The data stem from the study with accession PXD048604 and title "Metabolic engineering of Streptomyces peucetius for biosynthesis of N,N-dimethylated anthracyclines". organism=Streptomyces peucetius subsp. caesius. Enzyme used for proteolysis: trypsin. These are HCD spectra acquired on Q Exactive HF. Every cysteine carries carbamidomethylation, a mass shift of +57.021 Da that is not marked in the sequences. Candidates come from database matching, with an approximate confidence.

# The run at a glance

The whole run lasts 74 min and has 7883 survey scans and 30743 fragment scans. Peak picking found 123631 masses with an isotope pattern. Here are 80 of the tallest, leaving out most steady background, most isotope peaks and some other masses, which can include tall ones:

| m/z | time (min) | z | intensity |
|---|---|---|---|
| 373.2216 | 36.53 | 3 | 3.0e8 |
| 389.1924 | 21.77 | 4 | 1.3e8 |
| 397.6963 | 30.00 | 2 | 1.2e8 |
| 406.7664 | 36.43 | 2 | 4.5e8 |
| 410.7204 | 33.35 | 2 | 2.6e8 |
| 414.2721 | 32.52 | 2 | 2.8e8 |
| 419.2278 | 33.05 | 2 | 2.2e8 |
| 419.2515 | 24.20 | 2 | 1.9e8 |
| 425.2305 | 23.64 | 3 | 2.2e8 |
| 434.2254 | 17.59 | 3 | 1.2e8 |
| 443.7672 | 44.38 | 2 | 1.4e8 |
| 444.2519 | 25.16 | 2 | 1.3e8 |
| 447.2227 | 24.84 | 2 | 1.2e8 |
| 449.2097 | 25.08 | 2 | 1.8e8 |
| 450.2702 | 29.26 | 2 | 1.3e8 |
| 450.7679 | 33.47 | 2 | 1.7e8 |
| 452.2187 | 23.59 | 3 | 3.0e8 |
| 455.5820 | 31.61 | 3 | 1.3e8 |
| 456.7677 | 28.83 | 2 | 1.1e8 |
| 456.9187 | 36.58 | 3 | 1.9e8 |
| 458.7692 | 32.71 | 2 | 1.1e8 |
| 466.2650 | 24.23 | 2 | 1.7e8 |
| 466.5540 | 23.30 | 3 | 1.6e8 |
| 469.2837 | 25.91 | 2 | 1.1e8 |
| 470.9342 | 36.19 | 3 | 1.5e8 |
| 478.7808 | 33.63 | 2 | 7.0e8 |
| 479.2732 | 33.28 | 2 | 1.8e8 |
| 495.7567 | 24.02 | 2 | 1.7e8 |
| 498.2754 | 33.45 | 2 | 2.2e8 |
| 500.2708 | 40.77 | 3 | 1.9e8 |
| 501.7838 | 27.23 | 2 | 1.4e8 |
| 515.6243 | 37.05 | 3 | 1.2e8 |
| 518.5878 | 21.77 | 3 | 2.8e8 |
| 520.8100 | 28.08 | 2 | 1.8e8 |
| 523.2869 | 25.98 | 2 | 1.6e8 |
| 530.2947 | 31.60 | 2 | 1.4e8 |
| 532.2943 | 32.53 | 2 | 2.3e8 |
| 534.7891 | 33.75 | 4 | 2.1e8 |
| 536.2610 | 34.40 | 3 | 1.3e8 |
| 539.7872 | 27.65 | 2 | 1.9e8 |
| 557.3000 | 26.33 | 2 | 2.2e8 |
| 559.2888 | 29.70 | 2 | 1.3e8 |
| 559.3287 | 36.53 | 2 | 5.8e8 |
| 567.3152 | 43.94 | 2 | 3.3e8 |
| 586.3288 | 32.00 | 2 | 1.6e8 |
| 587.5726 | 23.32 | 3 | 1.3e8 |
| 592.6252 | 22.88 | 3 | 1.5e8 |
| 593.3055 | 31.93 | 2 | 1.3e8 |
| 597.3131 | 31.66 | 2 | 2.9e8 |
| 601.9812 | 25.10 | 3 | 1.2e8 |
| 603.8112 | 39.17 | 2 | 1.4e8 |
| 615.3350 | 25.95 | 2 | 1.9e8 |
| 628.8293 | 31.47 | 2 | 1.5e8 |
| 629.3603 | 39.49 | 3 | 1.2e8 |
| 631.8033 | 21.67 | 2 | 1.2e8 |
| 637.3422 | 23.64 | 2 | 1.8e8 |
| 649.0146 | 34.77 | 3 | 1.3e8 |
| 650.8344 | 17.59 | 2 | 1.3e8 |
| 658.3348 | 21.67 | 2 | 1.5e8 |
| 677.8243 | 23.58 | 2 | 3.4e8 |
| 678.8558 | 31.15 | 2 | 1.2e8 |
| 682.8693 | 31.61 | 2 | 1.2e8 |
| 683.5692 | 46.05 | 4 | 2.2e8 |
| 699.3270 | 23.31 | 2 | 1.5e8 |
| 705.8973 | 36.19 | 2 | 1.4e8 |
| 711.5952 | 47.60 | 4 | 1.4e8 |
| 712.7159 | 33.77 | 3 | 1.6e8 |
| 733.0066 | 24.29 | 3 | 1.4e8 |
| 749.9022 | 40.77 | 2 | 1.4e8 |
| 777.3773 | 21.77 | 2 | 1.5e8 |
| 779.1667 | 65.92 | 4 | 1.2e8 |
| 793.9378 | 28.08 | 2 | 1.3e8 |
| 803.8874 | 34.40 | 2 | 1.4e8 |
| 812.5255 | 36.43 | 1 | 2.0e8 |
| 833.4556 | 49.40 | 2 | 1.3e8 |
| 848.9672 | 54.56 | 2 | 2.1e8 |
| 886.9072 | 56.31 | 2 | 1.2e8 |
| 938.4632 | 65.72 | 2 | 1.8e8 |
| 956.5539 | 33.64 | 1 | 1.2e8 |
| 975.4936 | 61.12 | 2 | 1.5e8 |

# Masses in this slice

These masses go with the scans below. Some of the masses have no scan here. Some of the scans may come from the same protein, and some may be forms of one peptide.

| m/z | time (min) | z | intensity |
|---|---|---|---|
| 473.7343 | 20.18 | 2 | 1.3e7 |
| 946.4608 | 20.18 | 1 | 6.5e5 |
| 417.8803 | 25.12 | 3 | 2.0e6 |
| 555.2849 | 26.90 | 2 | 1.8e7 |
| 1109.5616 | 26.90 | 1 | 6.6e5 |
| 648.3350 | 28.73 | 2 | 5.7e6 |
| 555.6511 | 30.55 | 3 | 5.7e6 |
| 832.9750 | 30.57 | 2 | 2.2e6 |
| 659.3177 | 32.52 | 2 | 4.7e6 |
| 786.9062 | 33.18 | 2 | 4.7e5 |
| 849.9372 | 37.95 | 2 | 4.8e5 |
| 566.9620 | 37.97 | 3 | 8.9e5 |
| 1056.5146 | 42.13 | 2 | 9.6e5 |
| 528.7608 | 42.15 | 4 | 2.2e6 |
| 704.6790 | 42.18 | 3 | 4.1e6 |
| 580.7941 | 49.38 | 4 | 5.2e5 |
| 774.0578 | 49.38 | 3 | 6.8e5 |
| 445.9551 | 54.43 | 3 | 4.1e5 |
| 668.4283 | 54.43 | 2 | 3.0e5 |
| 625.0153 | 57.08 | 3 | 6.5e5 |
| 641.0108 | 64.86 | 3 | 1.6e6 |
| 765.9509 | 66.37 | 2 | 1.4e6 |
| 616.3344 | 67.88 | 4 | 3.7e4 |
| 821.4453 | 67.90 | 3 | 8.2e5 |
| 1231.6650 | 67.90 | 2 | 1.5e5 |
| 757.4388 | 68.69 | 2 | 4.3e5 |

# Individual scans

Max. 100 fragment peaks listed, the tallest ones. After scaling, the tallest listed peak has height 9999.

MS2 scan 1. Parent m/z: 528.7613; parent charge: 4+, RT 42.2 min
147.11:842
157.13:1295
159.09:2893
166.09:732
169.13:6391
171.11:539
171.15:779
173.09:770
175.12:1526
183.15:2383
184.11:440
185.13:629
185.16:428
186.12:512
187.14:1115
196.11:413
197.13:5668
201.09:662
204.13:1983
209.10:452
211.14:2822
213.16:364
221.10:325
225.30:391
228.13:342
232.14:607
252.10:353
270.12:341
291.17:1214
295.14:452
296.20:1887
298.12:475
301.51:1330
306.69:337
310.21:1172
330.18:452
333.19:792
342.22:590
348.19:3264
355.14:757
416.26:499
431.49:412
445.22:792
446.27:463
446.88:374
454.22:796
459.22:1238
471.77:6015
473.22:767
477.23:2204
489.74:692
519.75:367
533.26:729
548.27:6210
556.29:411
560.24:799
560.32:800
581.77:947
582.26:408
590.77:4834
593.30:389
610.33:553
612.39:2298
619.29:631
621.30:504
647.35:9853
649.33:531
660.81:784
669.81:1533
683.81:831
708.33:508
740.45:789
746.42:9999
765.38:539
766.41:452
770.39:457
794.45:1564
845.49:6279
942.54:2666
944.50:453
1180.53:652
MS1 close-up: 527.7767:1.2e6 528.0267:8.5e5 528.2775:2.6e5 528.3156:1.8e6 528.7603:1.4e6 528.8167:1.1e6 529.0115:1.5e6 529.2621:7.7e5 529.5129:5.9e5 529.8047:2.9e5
Match: TSFHSPLHASDWVVAEGSGK, very strong
Protein: AIM24 family protein (OGH68_25220, A0ABY6IF18)
Peaks accounted for: 147.11 = y1, 204.13 = y2, 291.17 = y3, 348.19 = y4, 477.23 = y5, 548.27 = y6, 647.35 = y7, 473.22 = b4, 770.39 = b7, 454.22 = b8²⁺, 489.74 = b9²⁺, 533.26 = b10²⁺, 1180.53 = b11, 590.77 = b11²⁺, 683.81 = b12²⁺, 186.12 = y2-H2O, 330.18 = y4-H2O, 166.09 = y4-NH3²⁺, 459.22 = y5-H2O, 445.22 = b8-H2O²⁺, 581.77 = b11-H2O²⁺, 171.11 = int VA, 173.09 = int AE-CO, 201.09 = int AE, 209.10 = int HA, 621.30 = int PLHASD, 159.09 = imm. W
Another precursor seems to contribute: IPVVSNLTGR [z=2] - 175.12 = y1, 211.14 = b2, 232.14 = y2, 310.21 = b3, 333.19 = y3, 446.27 = y4, 746.42 = y7, 845.49 = y8, 942.54 = y9

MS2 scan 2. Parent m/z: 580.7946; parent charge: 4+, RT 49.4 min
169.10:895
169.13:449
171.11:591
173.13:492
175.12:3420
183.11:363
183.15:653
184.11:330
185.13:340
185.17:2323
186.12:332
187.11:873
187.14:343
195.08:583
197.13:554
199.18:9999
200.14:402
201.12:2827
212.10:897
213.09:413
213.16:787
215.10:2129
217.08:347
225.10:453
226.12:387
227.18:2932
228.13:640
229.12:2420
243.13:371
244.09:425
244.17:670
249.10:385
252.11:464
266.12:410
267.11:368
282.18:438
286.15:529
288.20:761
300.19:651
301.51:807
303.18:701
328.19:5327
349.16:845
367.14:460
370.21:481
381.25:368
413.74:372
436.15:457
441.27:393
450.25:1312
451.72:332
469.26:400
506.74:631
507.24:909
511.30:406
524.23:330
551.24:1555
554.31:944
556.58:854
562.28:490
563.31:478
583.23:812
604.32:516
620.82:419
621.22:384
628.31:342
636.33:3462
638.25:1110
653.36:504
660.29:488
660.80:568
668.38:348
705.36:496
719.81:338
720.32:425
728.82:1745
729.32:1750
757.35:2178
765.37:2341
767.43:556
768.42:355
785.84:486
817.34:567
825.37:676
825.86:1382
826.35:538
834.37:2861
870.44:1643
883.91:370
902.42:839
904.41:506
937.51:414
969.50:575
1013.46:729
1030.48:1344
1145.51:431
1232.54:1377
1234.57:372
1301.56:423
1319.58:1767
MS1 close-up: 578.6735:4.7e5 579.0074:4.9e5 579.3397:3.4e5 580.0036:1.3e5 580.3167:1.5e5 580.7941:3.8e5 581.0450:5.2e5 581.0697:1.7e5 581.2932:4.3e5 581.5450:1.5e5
Match: IIVDLVPNHSSDQHEWFQR, very strong
Protein: Glycoside hydrolase family 13 protein (OGH68_28795, A0ABY6IH92)
Peaks accounted for: 175.12 = y1, 303.18 = y2, 450.25 = y3, 636.33 = y4, 765.37 = y5, 902.42 = y6, 451.72 = y6²⁺, 1030.48 = y7, 1145.51 = y8, 1232.54 = y9, 1319.58 = y10, 660.29 = y10²⁺, 728.82 = y11²⁺, 785.84 = y12²⁺, 524.23 = y12³⁺, 834.37 = y13²⁺, 556.58 = y13³⁺, 883.91 = y14²⁺, 227.18 = b2, 441.27 = b4, 562.28 = b15³⁺, 286.15 = y2-NH3, 1013.46 = y7-NH3, 506.74 = y7-H2O²⁺, 507.24 = y7-NH3²⁺, 1301.56 = y10-H2O, 825.37 = y13-H2O²⁺, 825.86 = y13-NH3²⁺, 199.18 = a2, 169.13 = int VP-CO, 184.11 = int PN-CO, 185.17 = int IV-CO, 187.11 = int VD-CO, 197.13 = int VP, 201.12 = int DL-CO, 212.10 = int PN, 213.16 = int IV, 215.10 = int VD, 225.10 = int HS, 229.12 = int DL, 244.09 = int DQ, 249.10 = int HE-H2O, 252.11 = int NH, 266.12 = int QH, 267.11 = int HE, 328.19 = int IVD, 349.16 = int PNH, 638.25 = int PNHSSD, 729.32 = y11²⁺ M+1

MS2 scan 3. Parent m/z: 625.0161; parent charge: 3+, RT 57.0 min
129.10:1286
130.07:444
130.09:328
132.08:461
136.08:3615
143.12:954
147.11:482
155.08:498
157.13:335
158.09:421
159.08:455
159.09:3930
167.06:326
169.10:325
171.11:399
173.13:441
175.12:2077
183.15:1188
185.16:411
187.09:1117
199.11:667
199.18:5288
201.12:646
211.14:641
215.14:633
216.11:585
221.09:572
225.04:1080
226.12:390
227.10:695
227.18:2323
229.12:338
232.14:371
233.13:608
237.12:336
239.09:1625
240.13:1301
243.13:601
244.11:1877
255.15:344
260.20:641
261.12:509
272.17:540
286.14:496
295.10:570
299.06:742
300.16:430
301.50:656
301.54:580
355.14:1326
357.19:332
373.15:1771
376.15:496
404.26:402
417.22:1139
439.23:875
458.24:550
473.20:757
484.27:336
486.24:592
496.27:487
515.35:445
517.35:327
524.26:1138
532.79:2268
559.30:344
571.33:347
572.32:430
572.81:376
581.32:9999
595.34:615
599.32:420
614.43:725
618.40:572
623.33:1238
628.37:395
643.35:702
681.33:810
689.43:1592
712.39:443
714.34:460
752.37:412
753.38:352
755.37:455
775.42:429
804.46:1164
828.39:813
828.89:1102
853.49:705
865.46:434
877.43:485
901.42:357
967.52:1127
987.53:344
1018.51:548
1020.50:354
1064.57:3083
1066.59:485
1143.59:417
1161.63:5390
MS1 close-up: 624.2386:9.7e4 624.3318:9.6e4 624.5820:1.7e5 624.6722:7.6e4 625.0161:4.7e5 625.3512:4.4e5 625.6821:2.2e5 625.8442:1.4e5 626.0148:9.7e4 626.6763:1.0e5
Match: ILEGWLPPYDATLTKR, very strong
Peaks accounted for: 175.12 = y1, 404.26 = y3, 517.35 = y4, 618.40 = y5, 689.43 = y6, 804.46 = y7, 967.52 = y8, 484.27 = y8²⁺, 1064.57 = y9, 532.79 = y9²⁺, 1161.63 = y10, 581.32 = y10²⁺, 227.18 = b2, 599.32 = b5, 712.39 = b6, 158.09 = y1-NH3, 572.32 = y10-H2O²⁺, 572.81 = y10-NH3²⁺, 199.18 = a2, 571.33 = a5, 183.15 = int LP-CO, 211.14 = int LP, 215.14 = int TL, 216.11 = int GW-CO, 233.13 = int PY-CO, 243.13 = int LE, 244.11 = int GW, 261.12 = int PY, 355.14 = int EGW-H2O, 373.15 = int EGW, 376.15 = int PYD, 473.20 = int PPYD, 486.24 = int LEGW, 136.08 = imm. Y, 159.09 = imm. W

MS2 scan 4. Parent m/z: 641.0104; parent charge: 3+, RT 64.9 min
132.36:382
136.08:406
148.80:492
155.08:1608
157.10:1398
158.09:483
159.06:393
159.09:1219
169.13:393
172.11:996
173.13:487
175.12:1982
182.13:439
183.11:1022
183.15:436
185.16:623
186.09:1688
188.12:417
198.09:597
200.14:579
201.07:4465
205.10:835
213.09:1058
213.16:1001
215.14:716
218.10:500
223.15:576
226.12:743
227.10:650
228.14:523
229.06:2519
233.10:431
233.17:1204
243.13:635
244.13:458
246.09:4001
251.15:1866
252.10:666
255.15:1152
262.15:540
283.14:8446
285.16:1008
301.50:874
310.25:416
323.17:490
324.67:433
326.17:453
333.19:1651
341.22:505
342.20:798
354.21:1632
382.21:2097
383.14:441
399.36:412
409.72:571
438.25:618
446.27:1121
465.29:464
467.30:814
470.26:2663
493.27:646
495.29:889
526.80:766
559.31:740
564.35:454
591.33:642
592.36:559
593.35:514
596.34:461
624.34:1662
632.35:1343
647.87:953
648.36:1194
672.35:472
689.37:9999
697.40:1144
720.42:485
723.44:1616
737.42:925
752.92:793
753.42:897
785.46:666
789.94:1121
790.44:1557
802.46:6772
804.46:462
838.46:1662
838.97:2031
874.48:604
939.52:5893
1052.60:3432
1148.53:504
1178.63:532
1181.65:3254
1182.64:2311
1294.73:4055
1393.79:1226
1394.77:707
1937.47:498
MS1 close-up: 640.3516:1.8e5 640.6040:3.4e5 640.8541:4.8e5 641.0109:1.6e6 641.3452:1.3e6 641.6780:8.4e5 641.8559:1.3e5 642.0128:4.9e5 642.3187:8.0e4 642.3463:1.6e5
Match: MNPGQVLEIHLGWLASR, very strong
Peaks accounted for: 175.12 = y1, 262.15 = y2, 333.19 = y3, 446.27 = y4, 632.35 = y5, 689.37 = y6, 802.46 = y7, 939.52 = y8, 470.26 = y8²⁺, 1052.60 = y9, 526.80 = y9²⁺, 1181.65 = y10, 591.33 = y10²⁺, 1294.73 = y11, 647.87 = y11²⁺, 1393.79 = y12, 697.40 = y12²⁺, 789.94 = y14²⁺, 838.46 = y15²⁺, 559.31 = y15³⁺, 246.09 = b2, 158.09 = y1-NH3, 672.35 = y6-NH3, 752.92 = y13-NH3²⁺, 229.06 = b2-NH3, 383.14 = b4-NH3, 218.10 = a2, 155.08 = int PG, 185.16 = int VL-CO, 186.09 = int GQ, 200.14 = int QV-CO, 213.16 = int VL, 215.14 = int LE-CO, 223.15 = int IH-CO, 228.14 = int QV, 243.13 = int LE, 251.15 = int IH, 283.14 = int PGQ, 285.16 = int GQV, 341.22 = int QVL, 342.20 = int VLE, 382.21 = int PGQV, 493.27 = int LEIH, 495.29 = int PGQVL, 624.34 = int PGQVLE, 159.09 = imm. W, 753.42 = y13-NH3²⁺ M+1, 790.44 = y14²⁺ M+1, 838.97 = y15²⁺ M+1

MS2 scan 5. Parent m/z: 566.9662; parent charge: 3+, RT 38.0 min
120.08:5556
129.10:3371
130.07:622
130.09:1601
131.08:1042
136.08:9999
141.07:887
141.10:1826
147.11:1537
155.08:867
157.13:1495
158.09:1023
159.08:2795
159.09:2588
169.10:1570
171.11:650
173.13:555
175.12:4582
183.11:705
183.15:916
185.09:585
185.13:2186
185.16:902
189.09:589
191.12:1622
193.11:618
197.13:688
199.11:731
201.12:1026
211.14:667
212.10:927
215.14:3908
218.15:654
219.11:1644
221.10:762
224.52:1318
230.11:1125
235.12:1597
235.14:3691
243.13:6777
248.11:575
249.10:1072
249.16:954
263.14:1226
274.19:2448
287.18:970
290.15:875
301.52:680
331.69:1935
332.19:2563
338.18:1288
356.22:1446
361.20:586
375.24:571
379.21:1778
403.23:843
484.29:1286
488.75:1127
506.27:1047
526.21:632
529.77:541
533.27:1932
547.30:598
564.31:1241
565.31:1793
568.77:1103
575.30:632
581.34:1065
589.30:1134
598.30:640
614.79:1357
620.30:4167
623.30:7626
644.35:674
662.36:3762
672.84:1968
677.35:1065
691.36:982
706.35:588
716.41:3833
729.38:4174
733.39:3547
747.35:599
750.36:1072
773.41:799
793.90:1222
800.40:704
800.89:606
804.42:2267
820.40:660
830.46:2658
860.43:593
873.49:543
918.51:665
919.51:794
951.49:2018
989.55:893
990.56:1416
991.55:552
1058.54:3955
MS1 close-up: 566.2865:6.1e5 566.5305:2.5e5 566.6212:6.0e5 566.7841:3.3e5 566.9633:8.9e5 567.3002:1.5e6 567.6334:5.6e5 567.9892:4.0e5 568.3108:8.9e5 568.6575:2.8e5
Match: VYIQHPTLGDDELAK, strong
Peaks accounted for: 147.11 = y1, 218.15 = y2, 575.30 = y5, 747.35 = y7, 860.43 = y8, 1058.54 = y10, 529.77 = y10²⁺, 598.30 = y11²⁺, 800.40 = y14²⁺, 263.14 = b2, 620.30 = b11²⁺, 129.10 = y1-H2O, 130.09 = y1-NH3, 201.12 = y2-NH3, 589.30 = y11-H2O²⁺, 991.55 = b9-H2O, 235.14 = a2, 136.08 = imm. Y

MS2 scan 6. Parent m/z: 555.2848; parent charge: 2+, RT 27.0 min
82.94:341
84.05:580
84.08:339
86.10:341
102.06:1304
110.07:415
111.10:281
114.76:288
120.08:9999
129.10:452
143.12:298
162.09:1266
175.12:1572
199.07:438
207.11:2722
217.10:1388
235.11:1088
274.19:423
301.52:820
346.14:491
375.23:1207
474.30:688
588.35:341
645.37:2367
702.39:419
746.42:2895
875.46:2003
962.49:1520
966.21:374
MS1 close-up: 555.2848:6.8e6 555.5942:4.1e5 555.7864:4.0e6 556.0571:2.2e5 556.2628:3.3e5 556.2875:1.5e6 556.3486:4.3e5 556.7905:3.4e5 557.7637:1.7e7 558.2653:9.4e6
Match: FSETGNVTVR, very strong
Peaks accounted for: 175.12 = y1, 274.19 = y2, 375.23 = y3, 474.30 = y4, 588.35 = y5, 645.37 = y6, 746.42 = y7, 875.46 = y8, 962.49 = y9, 235.11 = b2, 217.10 = b2-H2O, 346.14 = b3-H2O, 207.11 = a2, 84.05 = imm. E-H2O, 102.06 = imm. E, 120.08 = imm. F

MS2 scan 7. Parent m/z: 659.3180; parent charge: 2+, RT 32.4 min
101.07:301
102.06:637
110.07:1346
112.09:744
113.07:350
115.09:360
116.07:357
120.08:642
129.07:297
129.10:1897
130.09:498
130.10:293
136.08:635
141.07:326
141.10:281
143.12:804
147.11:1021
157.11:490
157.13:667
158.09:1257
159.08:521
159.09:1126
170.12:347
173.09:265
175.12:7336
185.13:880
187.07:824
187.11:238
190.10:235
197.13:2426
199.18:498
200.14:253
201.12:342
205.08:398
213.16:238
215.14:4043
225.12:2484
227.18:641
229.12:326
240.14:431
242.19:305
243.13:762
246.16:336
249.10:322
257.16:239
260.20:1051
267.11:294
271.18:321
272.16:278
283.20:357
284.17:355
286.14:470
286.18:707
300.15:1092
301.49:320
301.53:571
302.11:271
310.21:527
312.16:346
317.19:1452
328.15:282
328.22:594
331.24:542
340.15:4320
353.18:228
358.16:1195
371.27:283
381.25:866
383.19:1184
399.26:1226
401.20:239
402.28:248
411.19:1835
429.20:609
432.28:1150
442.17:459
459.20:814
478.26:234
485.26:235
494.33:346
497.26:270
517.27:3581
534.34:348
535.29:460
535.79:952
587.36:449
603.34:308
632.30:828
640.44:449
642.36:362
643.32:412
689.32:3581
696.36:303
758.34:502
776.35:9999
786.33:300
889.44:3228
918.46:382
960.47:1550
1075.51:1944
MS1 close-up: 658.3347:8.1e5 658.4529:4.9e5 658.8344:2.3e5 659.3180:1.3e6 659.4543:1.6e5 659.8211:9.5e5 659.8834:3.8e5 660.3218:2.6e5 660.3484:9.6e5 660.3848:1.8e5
Match: ELDALSGDAEAAR, very strong
Protein: SDR family oxidoreductase (OGH68_07975, A0ABY6I3E0)
Peaks accounted for: 175.12 = y1, 246.16 = y2, 317.19 = y3, 517.27 = y5, 632.30 = y6, 689.32 = y7, 776.35 = y8, 889.44 = y9, 960.47 = y10, 1075.51 = y11, 243.13 = b2, 358.16 = b3, 429.20 = b4, 157.11 = y1-H2O, 158.09 = y1-NH3, 758.34 = y8-H2O, 225.12 = b2-H2O, 340.15 = b3-H2O, 411.19 = b4-H2O, 102.06 = a1, 215.14 = a2, 401.20 = a4, 157.13 = int AL-CO, 159.08 = int DA-CO, 185.13 = int AL, 187.07 = int DA, 201.12 = int LS, 229.12 = int LD, 272.16 = int ALS, 300.15 = int LDA, 112.09 = imm. R-NH3

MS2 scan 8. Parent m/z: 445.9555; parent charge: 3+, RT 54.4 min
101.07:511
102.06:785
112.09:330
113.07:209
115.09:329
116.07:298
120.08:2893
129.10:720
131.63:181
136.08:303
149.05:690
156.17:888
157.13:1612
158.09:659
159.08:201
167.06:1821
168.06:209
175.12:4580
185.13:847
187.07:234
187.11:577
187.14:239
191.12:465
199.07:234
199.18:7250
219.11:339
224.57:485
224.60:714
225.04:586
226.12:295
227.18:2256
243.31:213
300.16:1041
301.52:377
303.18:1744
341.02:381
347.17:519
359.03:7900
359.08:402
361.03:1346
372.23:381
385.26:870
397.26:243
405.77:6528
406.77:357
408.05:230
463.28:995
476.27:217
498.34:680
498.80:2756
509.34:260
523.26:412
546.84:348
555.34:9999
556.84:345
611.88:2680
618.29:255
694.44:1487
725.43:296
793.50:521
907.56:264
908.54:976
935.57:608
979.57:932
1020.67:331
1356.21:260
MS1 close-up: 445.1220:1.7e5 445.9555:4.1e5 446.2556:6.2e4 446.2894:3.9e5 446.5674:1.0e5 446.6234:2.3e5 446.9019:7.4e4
Match: LLLADVGRLPLR, very strong
Peaks accounted for: 175.12 = y1, 385.26 = y3, 498.34 = y4, 405.77 = y7²⁺, 463.28 = y8²⁺, 498.80 = y9²⁺, 555.34 = y10²⁺, 611.88 = y11²⁺, 227.18 = b2, 158.09 = y1-NH3, 694.44 = y6-NH3, 793.50 = y7-NH3, 397.26 = y7-NH3²⁺, 908.54 = y8-NH3, 979.57 = y9-NH3, 199.18 = a2, 157.13 = int LA-CO, 185.13 = int LA, 187.07 = int AD, 300.16 = int LAD, 112.09 = imm. R-NH3

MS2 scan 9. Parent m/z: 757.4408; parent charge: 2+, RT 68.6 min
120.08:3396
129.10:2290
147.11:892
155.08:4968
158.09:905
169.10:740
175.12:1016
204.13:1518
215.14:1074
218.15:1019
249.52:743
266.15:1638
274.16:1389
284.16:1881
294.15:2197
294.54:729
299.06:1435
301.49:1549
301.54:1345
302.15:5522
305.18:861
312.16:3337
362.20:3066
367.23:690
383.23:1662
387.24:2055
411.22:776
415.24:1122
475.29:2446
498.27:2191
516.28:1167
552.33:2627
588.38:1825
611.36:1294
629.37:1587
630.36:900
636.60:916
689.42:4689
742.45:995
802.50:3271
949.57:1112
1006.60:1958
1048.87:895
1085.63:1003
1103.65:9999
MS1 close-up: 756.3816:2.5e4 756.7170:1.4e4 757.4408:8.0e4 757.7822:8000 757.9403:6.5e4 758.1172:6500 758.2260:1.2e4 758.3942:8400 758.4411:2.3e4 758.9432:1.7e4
Match: [Gln->pyro-Glu]-QSIVPGFLTLIGTGK, very strong
Protein: AIM24 family protein (OGH68_25220, A0ABY6IF18)
Peaks accounted for: 147.11 = y1, 204.13 = y2, 305.18 = y3, 362.20 = y4, 475.29 = y5, 588.38 = y6, 689.42 = y7, 802.50 = y8, 949.57 = y9, 1006.60 = y10, 1103.65 = y11, 552.33 = y11²⁺, 312.16 = b3, 411.22 = b4, 129.10 = y1-H2O, 1085.63 = y11-H2O, 294.15 = b3-H2O, 284.16 = a3, 383.23 = a4, 155.08 = int PG, 215.14 = int LT, 302.15 = int PGF, 415.24 = int PGFL, 516.28 = int PGFLT, 629.37 = int PGFLTL, 120.08 = imm. F

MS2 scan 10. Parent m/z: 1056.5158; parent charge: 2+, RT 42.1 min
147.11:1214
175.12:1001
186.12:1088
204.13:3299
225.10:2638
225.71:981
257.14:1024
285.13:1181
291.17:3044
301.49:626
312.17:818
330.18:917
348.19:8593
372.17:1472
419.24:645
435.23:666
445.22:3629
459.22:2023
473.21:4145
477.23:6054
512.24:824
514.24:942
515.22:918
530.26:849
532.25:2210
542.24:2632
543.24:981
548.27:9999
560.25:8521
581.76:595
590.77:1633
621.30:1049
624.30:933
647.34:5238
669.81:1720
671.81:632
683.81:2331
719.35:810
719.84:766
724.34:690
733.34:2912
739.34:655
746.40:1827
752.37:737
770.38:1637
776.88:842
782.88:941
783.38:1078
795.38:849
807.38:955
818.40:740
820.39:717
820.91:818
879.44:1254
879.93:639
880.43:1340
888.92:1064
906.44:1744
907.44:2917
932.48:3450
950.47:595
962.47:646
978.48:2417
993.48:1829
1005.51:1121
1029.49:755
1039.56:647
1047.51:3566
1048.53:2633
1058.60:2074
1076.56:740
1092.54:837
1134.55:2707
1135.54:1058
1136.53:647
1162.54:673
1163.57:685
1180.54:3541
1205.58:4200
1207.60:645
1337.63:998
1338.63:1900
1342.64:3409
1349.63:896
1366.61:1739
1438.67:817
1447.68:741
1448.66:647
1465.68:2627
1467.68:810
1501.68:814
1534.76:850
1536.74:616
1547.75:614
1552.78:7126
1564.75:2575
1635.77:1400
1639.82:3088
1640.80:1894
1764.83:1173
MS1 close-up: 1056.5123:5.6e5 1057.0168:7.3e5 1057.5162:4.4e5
The same neutral mass as scan 1, at another charge and at about the same time. Recurring here: that scan's b12²⁺, y1, y2, y3, y4, y5, y6 and y7.
Match: TSFHSPLHASDWVVAEGSGK, very strong
Protein: AIM24 family protein (OGH68_25220, A0ABY6IF18)
Peaks accounted for: 147.11 = y1, 204.13 = y2, 291.17 = y3, 348.19 = y4, 477.23 = y5, 548.27 = y6, 647.34 = y7, 746.40 = y8, 932.48 = y9, 1047.51 = y10, 1134.55 = y11, 1205.58 = y12, 1342.64 = y13, 671.81 = y13²⁺, 1552.78 = y15, 776.88 = y15²⁺, 1639.82 = y16, 888.92 = y17²⁺, 962.47 = y18²⁺, 473.21 = b4, 560.25 = b5, 770.38 = b7, 907.44 = b8, 978.48 = b9, 1180.54 = b11, 590.77 = b11²⁺, 1366.61 = b12, 683.81 = b12²⁺, 1465.68 = b13, 733.34 = b13²⁺, 1564.75 = b14, 782.88 = b14²⁺, 1635.77 = b15, 818.40 = b15²⁺, 1764.83 = b16, 186.12 = y2-H2O, 330.18 = y4-H2O, 459.22 = y5-H2O, 530.26 = y6-H2O, 1029.49 = y10-H2O, 1438.67 = y14-NH3, 719.35 = y14-H2O²⁺, 719.84 = y14-NH3²⁺, 1534.76 = y15-H2O, 879.93 = y17-H2O²⁺, 880.43 = y17-NH3²⁺, 542.24 = b5-H2O, 752.37 = b7-H2O, 1162.54 = b11-H2O, 581.76 = b11-H2O²⁺, 1447.68 = b13-H2O, 724.34 = b13-H2O²⁺, 445.22 = a4, 532.25 = a5, 879.44 = a8, 1338.63 = a12, 225.10 = int HS, 257.14 = int FH-CO, 285.13 = int FH, 372.17 = int SFH, 435.23 = int HSPL, 621.30 = int PLHASD, 783.38 = b14²⁺ M+1

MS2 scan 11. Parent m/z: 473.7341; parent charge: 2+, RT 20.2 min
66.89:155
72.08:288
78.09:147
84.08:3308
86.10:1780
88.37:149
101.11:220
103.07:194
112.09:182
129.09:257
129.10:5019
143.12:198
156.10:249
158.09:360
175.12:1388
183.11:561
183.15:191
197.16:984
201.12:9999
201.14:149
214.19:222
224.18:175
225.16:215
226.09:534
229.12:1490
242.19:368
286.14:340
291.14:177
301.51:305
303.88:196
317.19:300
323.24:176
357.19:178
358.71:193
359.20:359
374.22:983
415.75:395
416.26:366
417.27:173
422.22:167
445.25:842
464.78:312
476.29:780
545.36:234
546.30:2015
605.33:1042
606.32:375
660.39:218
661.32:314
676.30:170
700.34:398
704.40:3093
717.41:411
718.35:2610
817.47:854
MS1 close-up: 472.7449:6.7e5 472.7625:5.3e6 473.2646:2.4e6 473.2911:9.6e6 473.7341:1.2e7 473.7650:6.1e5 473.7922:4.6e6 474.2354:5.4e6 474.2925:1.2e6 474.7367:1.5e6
Match: DLGDTAGAAR, very strong
Peaks accounted for: 175.12 = y1, 317.19 = y3, 374.22 = y4, 445.25 = y5, 546.30 = y6, 661.32 = y7, 718.35 = y8, 229.12 = b2, 286.14 = b3, 158.09 = y1-NH3, 357.19 = y4-NH3, 700.34 = y8-H2O, 201.12 = a2, 86.10 = imm. L/I, 112.09 = imm. R-NH3
Another precursor seems to contribute: KIVETVTR [z=2] - 242.19 = b2, 476.29 = y4, 605.33 = y5, 704.40 = y6, 817.47 = y7

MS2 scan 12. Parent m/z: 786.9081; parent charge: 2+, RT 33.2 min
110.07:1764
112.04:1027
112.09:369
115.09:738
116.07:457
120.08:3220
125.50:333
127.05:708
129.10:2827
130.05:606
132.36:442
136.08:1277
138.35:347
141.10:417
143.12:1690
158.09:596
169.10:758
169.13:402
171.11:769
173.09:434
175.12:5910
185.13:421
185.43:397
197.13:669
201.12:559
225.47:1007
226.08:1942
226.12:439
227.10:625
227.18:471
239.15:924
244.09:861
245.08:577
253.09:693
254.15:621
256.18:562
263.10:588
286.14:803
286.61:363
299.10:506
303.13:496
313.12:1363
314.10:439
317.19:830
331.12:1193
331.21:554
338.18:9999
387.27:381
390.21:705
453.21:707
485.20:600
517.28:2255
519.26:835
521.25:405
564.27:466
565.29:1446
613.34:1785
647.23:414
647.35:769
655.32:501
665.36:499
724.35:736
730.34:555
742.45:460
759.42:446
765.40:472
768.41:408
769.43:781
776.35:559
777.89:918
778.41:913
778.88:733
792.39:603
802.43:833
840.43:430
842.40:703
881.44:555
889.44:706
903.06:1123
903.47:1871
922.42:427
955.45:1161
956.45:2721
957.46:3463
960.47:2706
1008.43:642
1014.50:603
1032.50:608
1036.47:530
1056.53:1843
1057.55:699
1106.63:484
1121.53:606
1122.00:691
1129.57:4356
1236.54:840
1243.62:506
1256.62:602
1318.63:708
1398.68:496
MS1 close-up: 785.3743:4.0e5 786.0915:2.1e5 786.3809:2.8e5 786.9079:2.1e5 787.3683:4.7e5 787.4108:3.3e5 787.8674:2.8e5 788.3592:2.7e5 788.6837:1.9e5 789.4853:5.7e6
Relative to scan 7, the neutral mass is about 255.18 Da heavier. The peaks in common include scan 7's y1, y3, y5, y8, y9 and y10. Moved by the same mass: that scan's b3 to 613.34 (b5 here).
Match: VRELDALSGDAEAAR, very strong
Protein: SDR family oxidoreductase (OGH68_07975, A0ABY6I3E0)
Peaks accounted for: 175.12 = y1, 317.19 = y3, 517.28 = y5, 776.35 = y8, 889.44 = y9, 960.47 = y10, 256.18 = b2, 613.34 = b5, 1056.53 = b10, 1256.62 = b12, 1398.68 = b14, 158.09 = y1-NH3, 239.15 = b2-NH3, 655.32 = b13-H2O²⁺, 777.89 = parent-H2O²⁺, 244.09 = int GDA, 331.12 = int SGDA, 112.09 = imm. R-NH3

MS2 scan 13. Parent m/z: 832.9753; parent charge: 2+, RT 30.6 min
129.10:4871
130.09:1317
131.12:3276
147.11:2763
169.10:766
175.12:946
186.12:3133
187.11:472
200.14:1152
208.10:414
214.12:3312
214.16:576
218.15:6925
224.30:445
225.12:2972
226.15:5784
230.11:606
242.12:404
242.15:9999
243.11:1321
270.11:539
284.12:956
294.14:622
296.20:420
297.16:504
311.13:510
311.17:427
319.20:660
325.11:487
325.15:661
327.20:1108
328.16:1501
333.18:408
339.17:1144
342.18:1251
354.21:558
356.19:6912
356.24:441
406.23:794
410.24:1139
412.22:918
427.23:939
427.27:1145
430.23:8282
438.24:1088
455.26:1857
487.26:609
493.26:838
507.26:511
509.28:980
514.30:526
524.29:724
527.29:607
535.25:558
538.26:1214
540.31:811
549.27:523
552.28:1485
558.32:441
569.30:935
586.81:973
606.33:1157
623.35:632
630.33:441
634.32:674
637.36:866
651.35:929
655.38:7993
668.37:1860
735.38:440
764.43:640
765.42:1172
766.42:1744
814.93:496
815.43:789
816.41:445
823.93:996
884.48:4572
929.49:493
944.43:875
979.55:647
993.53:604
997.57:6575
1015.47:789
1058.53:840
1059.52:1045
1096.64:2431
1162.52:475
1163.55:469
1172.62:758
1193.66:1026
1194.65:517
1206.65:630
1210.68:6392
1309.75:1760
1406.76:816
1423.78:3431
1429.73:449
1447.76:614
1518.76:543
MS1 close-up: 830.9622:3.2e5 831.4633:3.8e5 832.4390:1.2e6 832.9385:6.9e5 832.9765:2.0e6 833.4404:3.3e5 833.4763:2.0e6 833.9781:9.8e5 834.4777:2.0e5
Match: LQNVNVITQPKPDAK, very strong
Peaks accounted for: 147.11 = y1, 218.15 = y2, 333.18 = y3, 430.23 = y4, 558.32 = y5, 655.38 = y6, 884.48 = y8, 997.57 = y9, 1096.64 = y10, 1210.68 = y11, 1309.75 = y12, 1423.78 = y13, 242.15 = b2, 356.19 = b3, 455.26 = b4, 569.30 = b5, 668.37 = b6, 129.10 = y1-H2O, 130.09 = y1-NH3, 200.14 = y2-H2O, 412.22 = y4-H2O, 540.31 = y5-H2O, 637.36 = y6-H2O, 765.42 = y7-H2O, 766.42 = y7-NH3, 979.55 = y9-H2O, 1406.76 = y13-NH3, 225.12 = b2-NH3, 339.17 = b3-NH3, 438.24 = b4-NH3, 552.28 = b5-NH3, 651.35 = b6-NH3, 764.43 = b7-NH3, 993.53 = b9-NH3, 214.16 = a2, 186.12 = int NV-CO, 214.12 = int NV, 226.15 = int PK, 230.11 = int TQ, 243.11 = int QN, 284.12 = int PDA, 327.20 = int NVI, 328.16 = int NVN, 342.18 = int QNV, 354.21 = int QPK, 509.28 = int PKPDA
Another precursor seems to contribute: LKDRDMGIELSSTAK [z=2] - 319.20 = y3, 406.23 = y4, 493.26 = y5, 735.38 = y7, 929.49 = b8, 1058.53 = b9

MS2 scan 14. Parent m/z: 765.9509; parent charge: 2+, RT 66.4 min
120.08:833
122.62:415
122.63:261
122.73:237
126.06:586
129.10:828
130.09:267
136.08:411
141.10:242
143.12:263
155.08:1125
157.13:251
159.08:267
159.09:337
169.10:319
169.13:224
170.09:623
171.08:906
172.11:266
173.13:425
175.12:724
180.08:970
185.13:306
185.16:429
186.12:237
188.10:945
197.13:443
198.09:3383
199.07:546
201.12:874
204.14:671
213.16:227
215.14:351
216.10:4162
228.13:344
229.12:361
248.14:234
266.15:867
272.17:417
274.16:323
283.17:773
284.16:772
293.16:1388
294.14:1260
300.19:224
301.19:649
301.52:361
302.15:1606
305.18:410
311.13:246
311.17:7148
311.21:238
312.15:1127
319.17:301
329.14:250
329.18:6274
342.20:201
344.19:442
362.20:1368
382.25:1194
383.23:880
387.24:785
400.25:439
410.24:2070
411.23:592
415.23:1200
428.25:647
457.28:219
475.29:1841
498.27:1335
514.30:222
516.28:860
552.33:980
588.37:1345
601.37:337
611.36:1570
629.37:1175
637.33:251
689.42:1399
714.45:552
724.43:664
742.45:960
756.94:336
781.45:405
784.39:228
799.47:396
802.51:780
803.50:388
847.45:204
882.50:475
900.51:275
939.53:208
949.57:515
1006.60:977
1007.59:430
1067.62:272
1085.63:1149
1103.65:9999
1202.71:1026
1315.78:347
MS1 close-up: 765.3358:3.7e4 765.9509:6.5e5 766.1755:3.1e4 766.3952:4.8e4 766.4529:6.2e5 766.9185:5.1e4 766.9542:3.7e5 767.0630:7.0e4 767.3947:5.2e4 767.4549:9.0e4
Relative to scan 9, this peptide measures about 17.02 Da heavier. Shared peaks include that scan's y5, y6, y7, y8, y9, y10, y11 and y11²⁺. Moved by the same mass: that scan's b3 to 329.18, b4 to 428.25.
Match: QSIVPGFLTLIGTGK, very strong
Protein: AIM24 family protein (OGH68_25220, A0ABY6IF18)
Peaks accounted for: 204.14 = y2, 305.18 = y3, 362.20 = y4, 475.29 = y5, 588.37 = y6, 689.42 = y7, 802.51 = y8, 949.57 = y9, 1006.60 = y10, 1103.65 = y11, 552.33 = y11²⁺, 1202.71 = y12, 216.10 = b2, 329.18 = b3, 428.25 = b4, 129.10 = y1-H2O, 130.09 = y1-NH3, 186.12 = y2-H2O, 344.19 = y4-H2O, 457.28 = y5-H2O, 1085.63 = y11-H2O, 198.09 = b2-H2O, 199.07 = b2-NH3, 311.17 = b3-H2O, 410.24 = b4-H2O, 188.10 = a2, 301.19 = a3, 400.25 = a4, 756.94 = parent-H2O²⁺, 155.08 = int PG, 159.08 = int GT, 169.13 = int VP-CO, 173.13 = int SI-CO, 185.16 = int IV-CO, 197.13 = int VP, 201.12 = int SI, 213.16 = int IV, 215.14 = int LT, 300.19 = int SIV, 302.15 = int PGF, 415.23 = int PGFL, 516.28 = int PGFLT, 629.37 = int PGFLTL, 120.08 = imm. F

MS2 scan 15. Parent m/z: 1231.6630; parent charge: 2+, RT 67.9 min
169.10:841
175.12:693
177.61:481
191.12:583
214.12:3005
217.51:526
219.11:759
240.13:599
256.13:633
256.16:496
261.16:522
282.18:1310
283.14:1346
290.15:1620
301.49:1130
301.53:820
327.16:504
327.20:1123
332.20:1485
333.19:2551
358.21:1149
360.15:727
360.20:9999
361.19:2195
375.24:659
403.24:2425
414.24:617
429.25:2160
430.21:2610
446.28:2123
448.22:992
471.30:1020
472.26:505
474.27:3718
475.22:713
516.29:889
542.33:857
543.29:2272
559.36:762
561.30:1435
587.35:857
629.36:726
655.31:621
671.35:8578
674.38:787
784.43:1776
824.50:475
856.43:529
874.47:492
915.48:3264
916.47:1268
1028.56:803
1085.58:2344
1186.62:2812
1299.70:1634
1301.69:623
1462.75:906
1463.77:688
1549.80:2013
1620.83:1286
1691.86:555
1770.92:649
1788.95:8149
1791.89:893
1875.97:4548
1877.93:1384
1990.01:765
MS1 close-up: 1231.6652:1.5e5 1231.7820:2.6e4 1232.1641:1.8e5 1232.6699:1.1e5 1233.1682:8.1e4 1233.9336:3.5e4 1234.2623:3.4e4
Match: AAAFLLSPAASYLTGIMLPVDGGAR, very strong
Protein: SDR family oxidoreductase (OGH68_07975, A0ABY6I3E0)
Peaks accounted for: 175.12 = y1, 360.20 = y4, 475.22 = y5, 671.35 = y7, 784.43 = y8, 915.48 = y9, 1028.56 = y10, 1085.58 = y11, 1186.62 = y12, 1299.70 = y13, 1462.75 = y14, 1549.80 = y15, 1620.83 = y16, 1691.86 = y17, 1788.95 = y18, 1875.97 = y19, 214.12 = b3, 361.19 = b4, 474.27 = b5, 587.35 = b6, 674.38 = b7, 1770.92 = y18-H2O, 333.19 = a4, 446.28 = a5, 559.36 = a6, 169.10 = int PA, 191.12 = int AF-CO, 219.11 = int AF, 240.13 = int PAA, 261.16 = int FL, 290.15 = int AAF, 327.16 = int SPAA, 332.20 = int AFL, 358.21 = int IML

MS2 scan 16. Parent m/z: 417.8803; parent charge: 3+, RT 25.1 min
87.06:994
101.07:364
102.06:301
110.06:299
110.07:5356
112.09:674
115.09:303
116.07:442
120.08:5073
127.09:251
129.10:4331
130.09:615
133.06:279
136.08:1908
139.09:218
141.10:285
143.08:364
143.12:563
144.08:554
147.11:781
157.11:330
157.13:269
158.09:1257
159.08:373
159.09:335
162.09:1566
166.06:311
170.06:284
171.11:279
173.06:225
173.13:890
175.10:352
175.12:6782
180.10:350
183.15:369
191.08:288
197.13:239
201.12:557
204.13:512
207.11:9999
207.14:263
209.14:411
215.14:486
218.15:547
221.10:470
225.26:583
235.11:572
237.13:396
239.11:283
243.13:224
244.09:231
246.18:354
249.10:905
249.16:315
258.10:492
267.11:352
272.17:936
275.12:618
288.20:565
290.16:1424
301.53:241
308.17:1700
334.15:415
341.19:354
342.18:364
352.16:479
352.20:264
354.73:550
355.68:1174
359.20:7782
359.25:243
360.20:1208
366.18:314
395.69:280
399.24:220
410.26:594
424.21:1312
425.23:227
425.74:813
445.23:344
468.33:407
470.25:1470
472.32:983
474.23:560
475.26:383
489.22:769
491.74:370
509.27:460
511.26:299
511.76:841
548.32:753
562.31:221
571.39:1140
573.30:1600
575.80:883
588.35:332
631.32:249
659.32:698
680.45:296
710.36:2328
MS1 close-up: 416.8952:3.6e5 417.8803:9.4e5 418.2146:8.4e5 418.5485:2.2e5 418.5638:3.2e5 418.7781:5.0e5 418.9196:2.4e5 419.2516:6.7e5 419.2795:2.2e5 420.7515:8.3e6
Match: SFGLHHVDPSR, very strong
Protein: Small ribosomal subunit biogenesis GTPase RsgA (rsgA, A0ABY6IBP7)
Peaks accounted for: 175.12 = y1, 359.20 = y3, 180.10 = y3²⁺, 474.23 = y4, 573.30 = y5, 710.36 = y6, 355.68 = y6²⁺, 424.21 = y7²⁺, 509.27 = y9²⁺, 235.11 = b2, 157.11 = y1-H2O, 158.09 = y1-NH3, 341.19 = y3-H2O, 342.18 = y3-NH3, 207.11 = a2, 143.12 = int GL-CO, 171.11 = int GL, 209.14 = int HV-CO, 237.13 = int HV, 275.12 = int HH, 308.17 = int GLH, 352.16 = int HVD, 445.23 = int GLHH, 489.22 = int HHVD, 110.07 = imm. H, 112.09 = imm. R-NH3, 120.08 = imm. F

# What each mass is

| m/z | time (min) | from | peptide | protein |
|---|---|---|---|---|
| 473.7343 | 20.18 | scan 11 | DLGDTAGAAR | - |
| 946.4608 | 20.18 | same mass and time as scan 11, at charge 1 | DLGDTAGAAR | - |
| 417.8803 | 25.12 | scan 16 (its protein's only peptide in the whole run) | SFGLHHVDPSR | rsgA (rests on one peptide) |
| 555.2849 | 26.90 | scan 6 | FSETGNVTVR | - |
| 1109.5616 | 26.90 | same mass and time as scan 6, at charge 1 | FSETGNVTVR | - |
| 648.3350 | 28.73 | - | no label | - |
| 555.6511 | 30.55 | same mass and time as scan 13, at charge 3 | LQNVNVITQPKPDAK | - |
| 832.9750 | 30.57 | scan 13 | LQNVNVITQPKPDAK | - |
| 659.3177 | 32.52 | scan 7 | ELDALSGDAEAAR | SDR family oxidoreductase (A0ABY6I3E0) |
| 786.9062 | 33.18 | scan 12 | VRELDALSGDAEAAR | SDR family oxidoreductase (A0ABY6I3E0) |
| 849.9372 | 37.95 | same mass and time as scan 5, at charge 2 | VYIQHPTLGDDELAK | - |
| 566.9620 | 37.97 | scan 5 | VYIQHPTLGDDELAK | - |
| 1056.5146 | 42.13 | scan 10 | TSFHSPLHASDWVVAEGSGK | AIM24 family protein (A0ABY6IF18) |
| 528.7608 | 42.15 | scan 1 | TSFHSPLHASDWVVAEGSGK | AIM24 family protein (A0ABY6IF18) |
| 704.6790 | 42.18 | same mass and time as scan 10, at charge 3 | TSFHSPLHASDWVVAEGSGK | AIM24 family protein (A0ABY6IF18) |
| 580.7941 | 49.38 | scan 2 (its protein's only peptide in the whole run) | IIVDLVPNHSSDQHEWFQR | Glycoside hydrolase family 13 protein (A0ABY6IH92) (rests on one peptide) |
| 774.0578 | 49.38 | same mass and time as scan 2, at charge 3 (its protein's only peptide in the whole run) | IIVDLVPNHSSDQHEWFQR | Glycoside hydrolase family 13 protein (A0ABY6IH92) (rests on one peptide) |
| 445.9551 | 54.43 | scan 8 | LLLADVGRLPLR | - |
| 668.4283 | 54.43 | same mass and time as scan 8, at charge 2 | LLLADVGRLPLR | - |
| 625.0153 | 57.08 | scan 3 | ILEGWLPPYDATLTKR | - |
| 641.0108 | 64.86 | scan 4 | MNPGQVLEIHLGWLASR | - |
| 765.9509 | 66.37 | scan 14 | QSIVPGFLTLIGTGK | AIM24 family protein (A0ABY6IF18) |
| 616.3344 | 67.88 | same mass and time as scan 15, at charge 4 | AAAFLLSPAASYLTGIMLPVDGGAR | SDR family oxidoreductase (A0ABY6I3E0) |
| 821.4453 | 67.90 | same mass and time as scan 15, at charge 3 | AAAFLLSPAASYLTGIMLPVDGGAR | SDR family oxidoreductase (A0ABY6I3E0) |
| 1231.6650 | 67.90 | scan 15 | AAAFLLSPAASYLTGIMLPVDGGAR | SDR family oxidoreductase (A0ABY6I3E0) |
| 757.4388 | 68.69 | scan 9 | [Gln->pyro-Glu]-QSIVPGFLTLIGTGK | AIM24 family protein (A0ABY6IF18) |

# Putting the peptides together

- Scans 1, 9, 10 and 14: 2 peptides of AIM24 family protein (OGH68_25220, A0ABY6IF18). These scans cover residues 62-81 and 119-133 of its 260 residues.
- Scans 7, 12 and 15: 3 peptides of SDR family oxidoreductase (OGH68_07975, A0ABY6I3E0). These scans cover residues 189-203 and 224-248 of its 251 residues.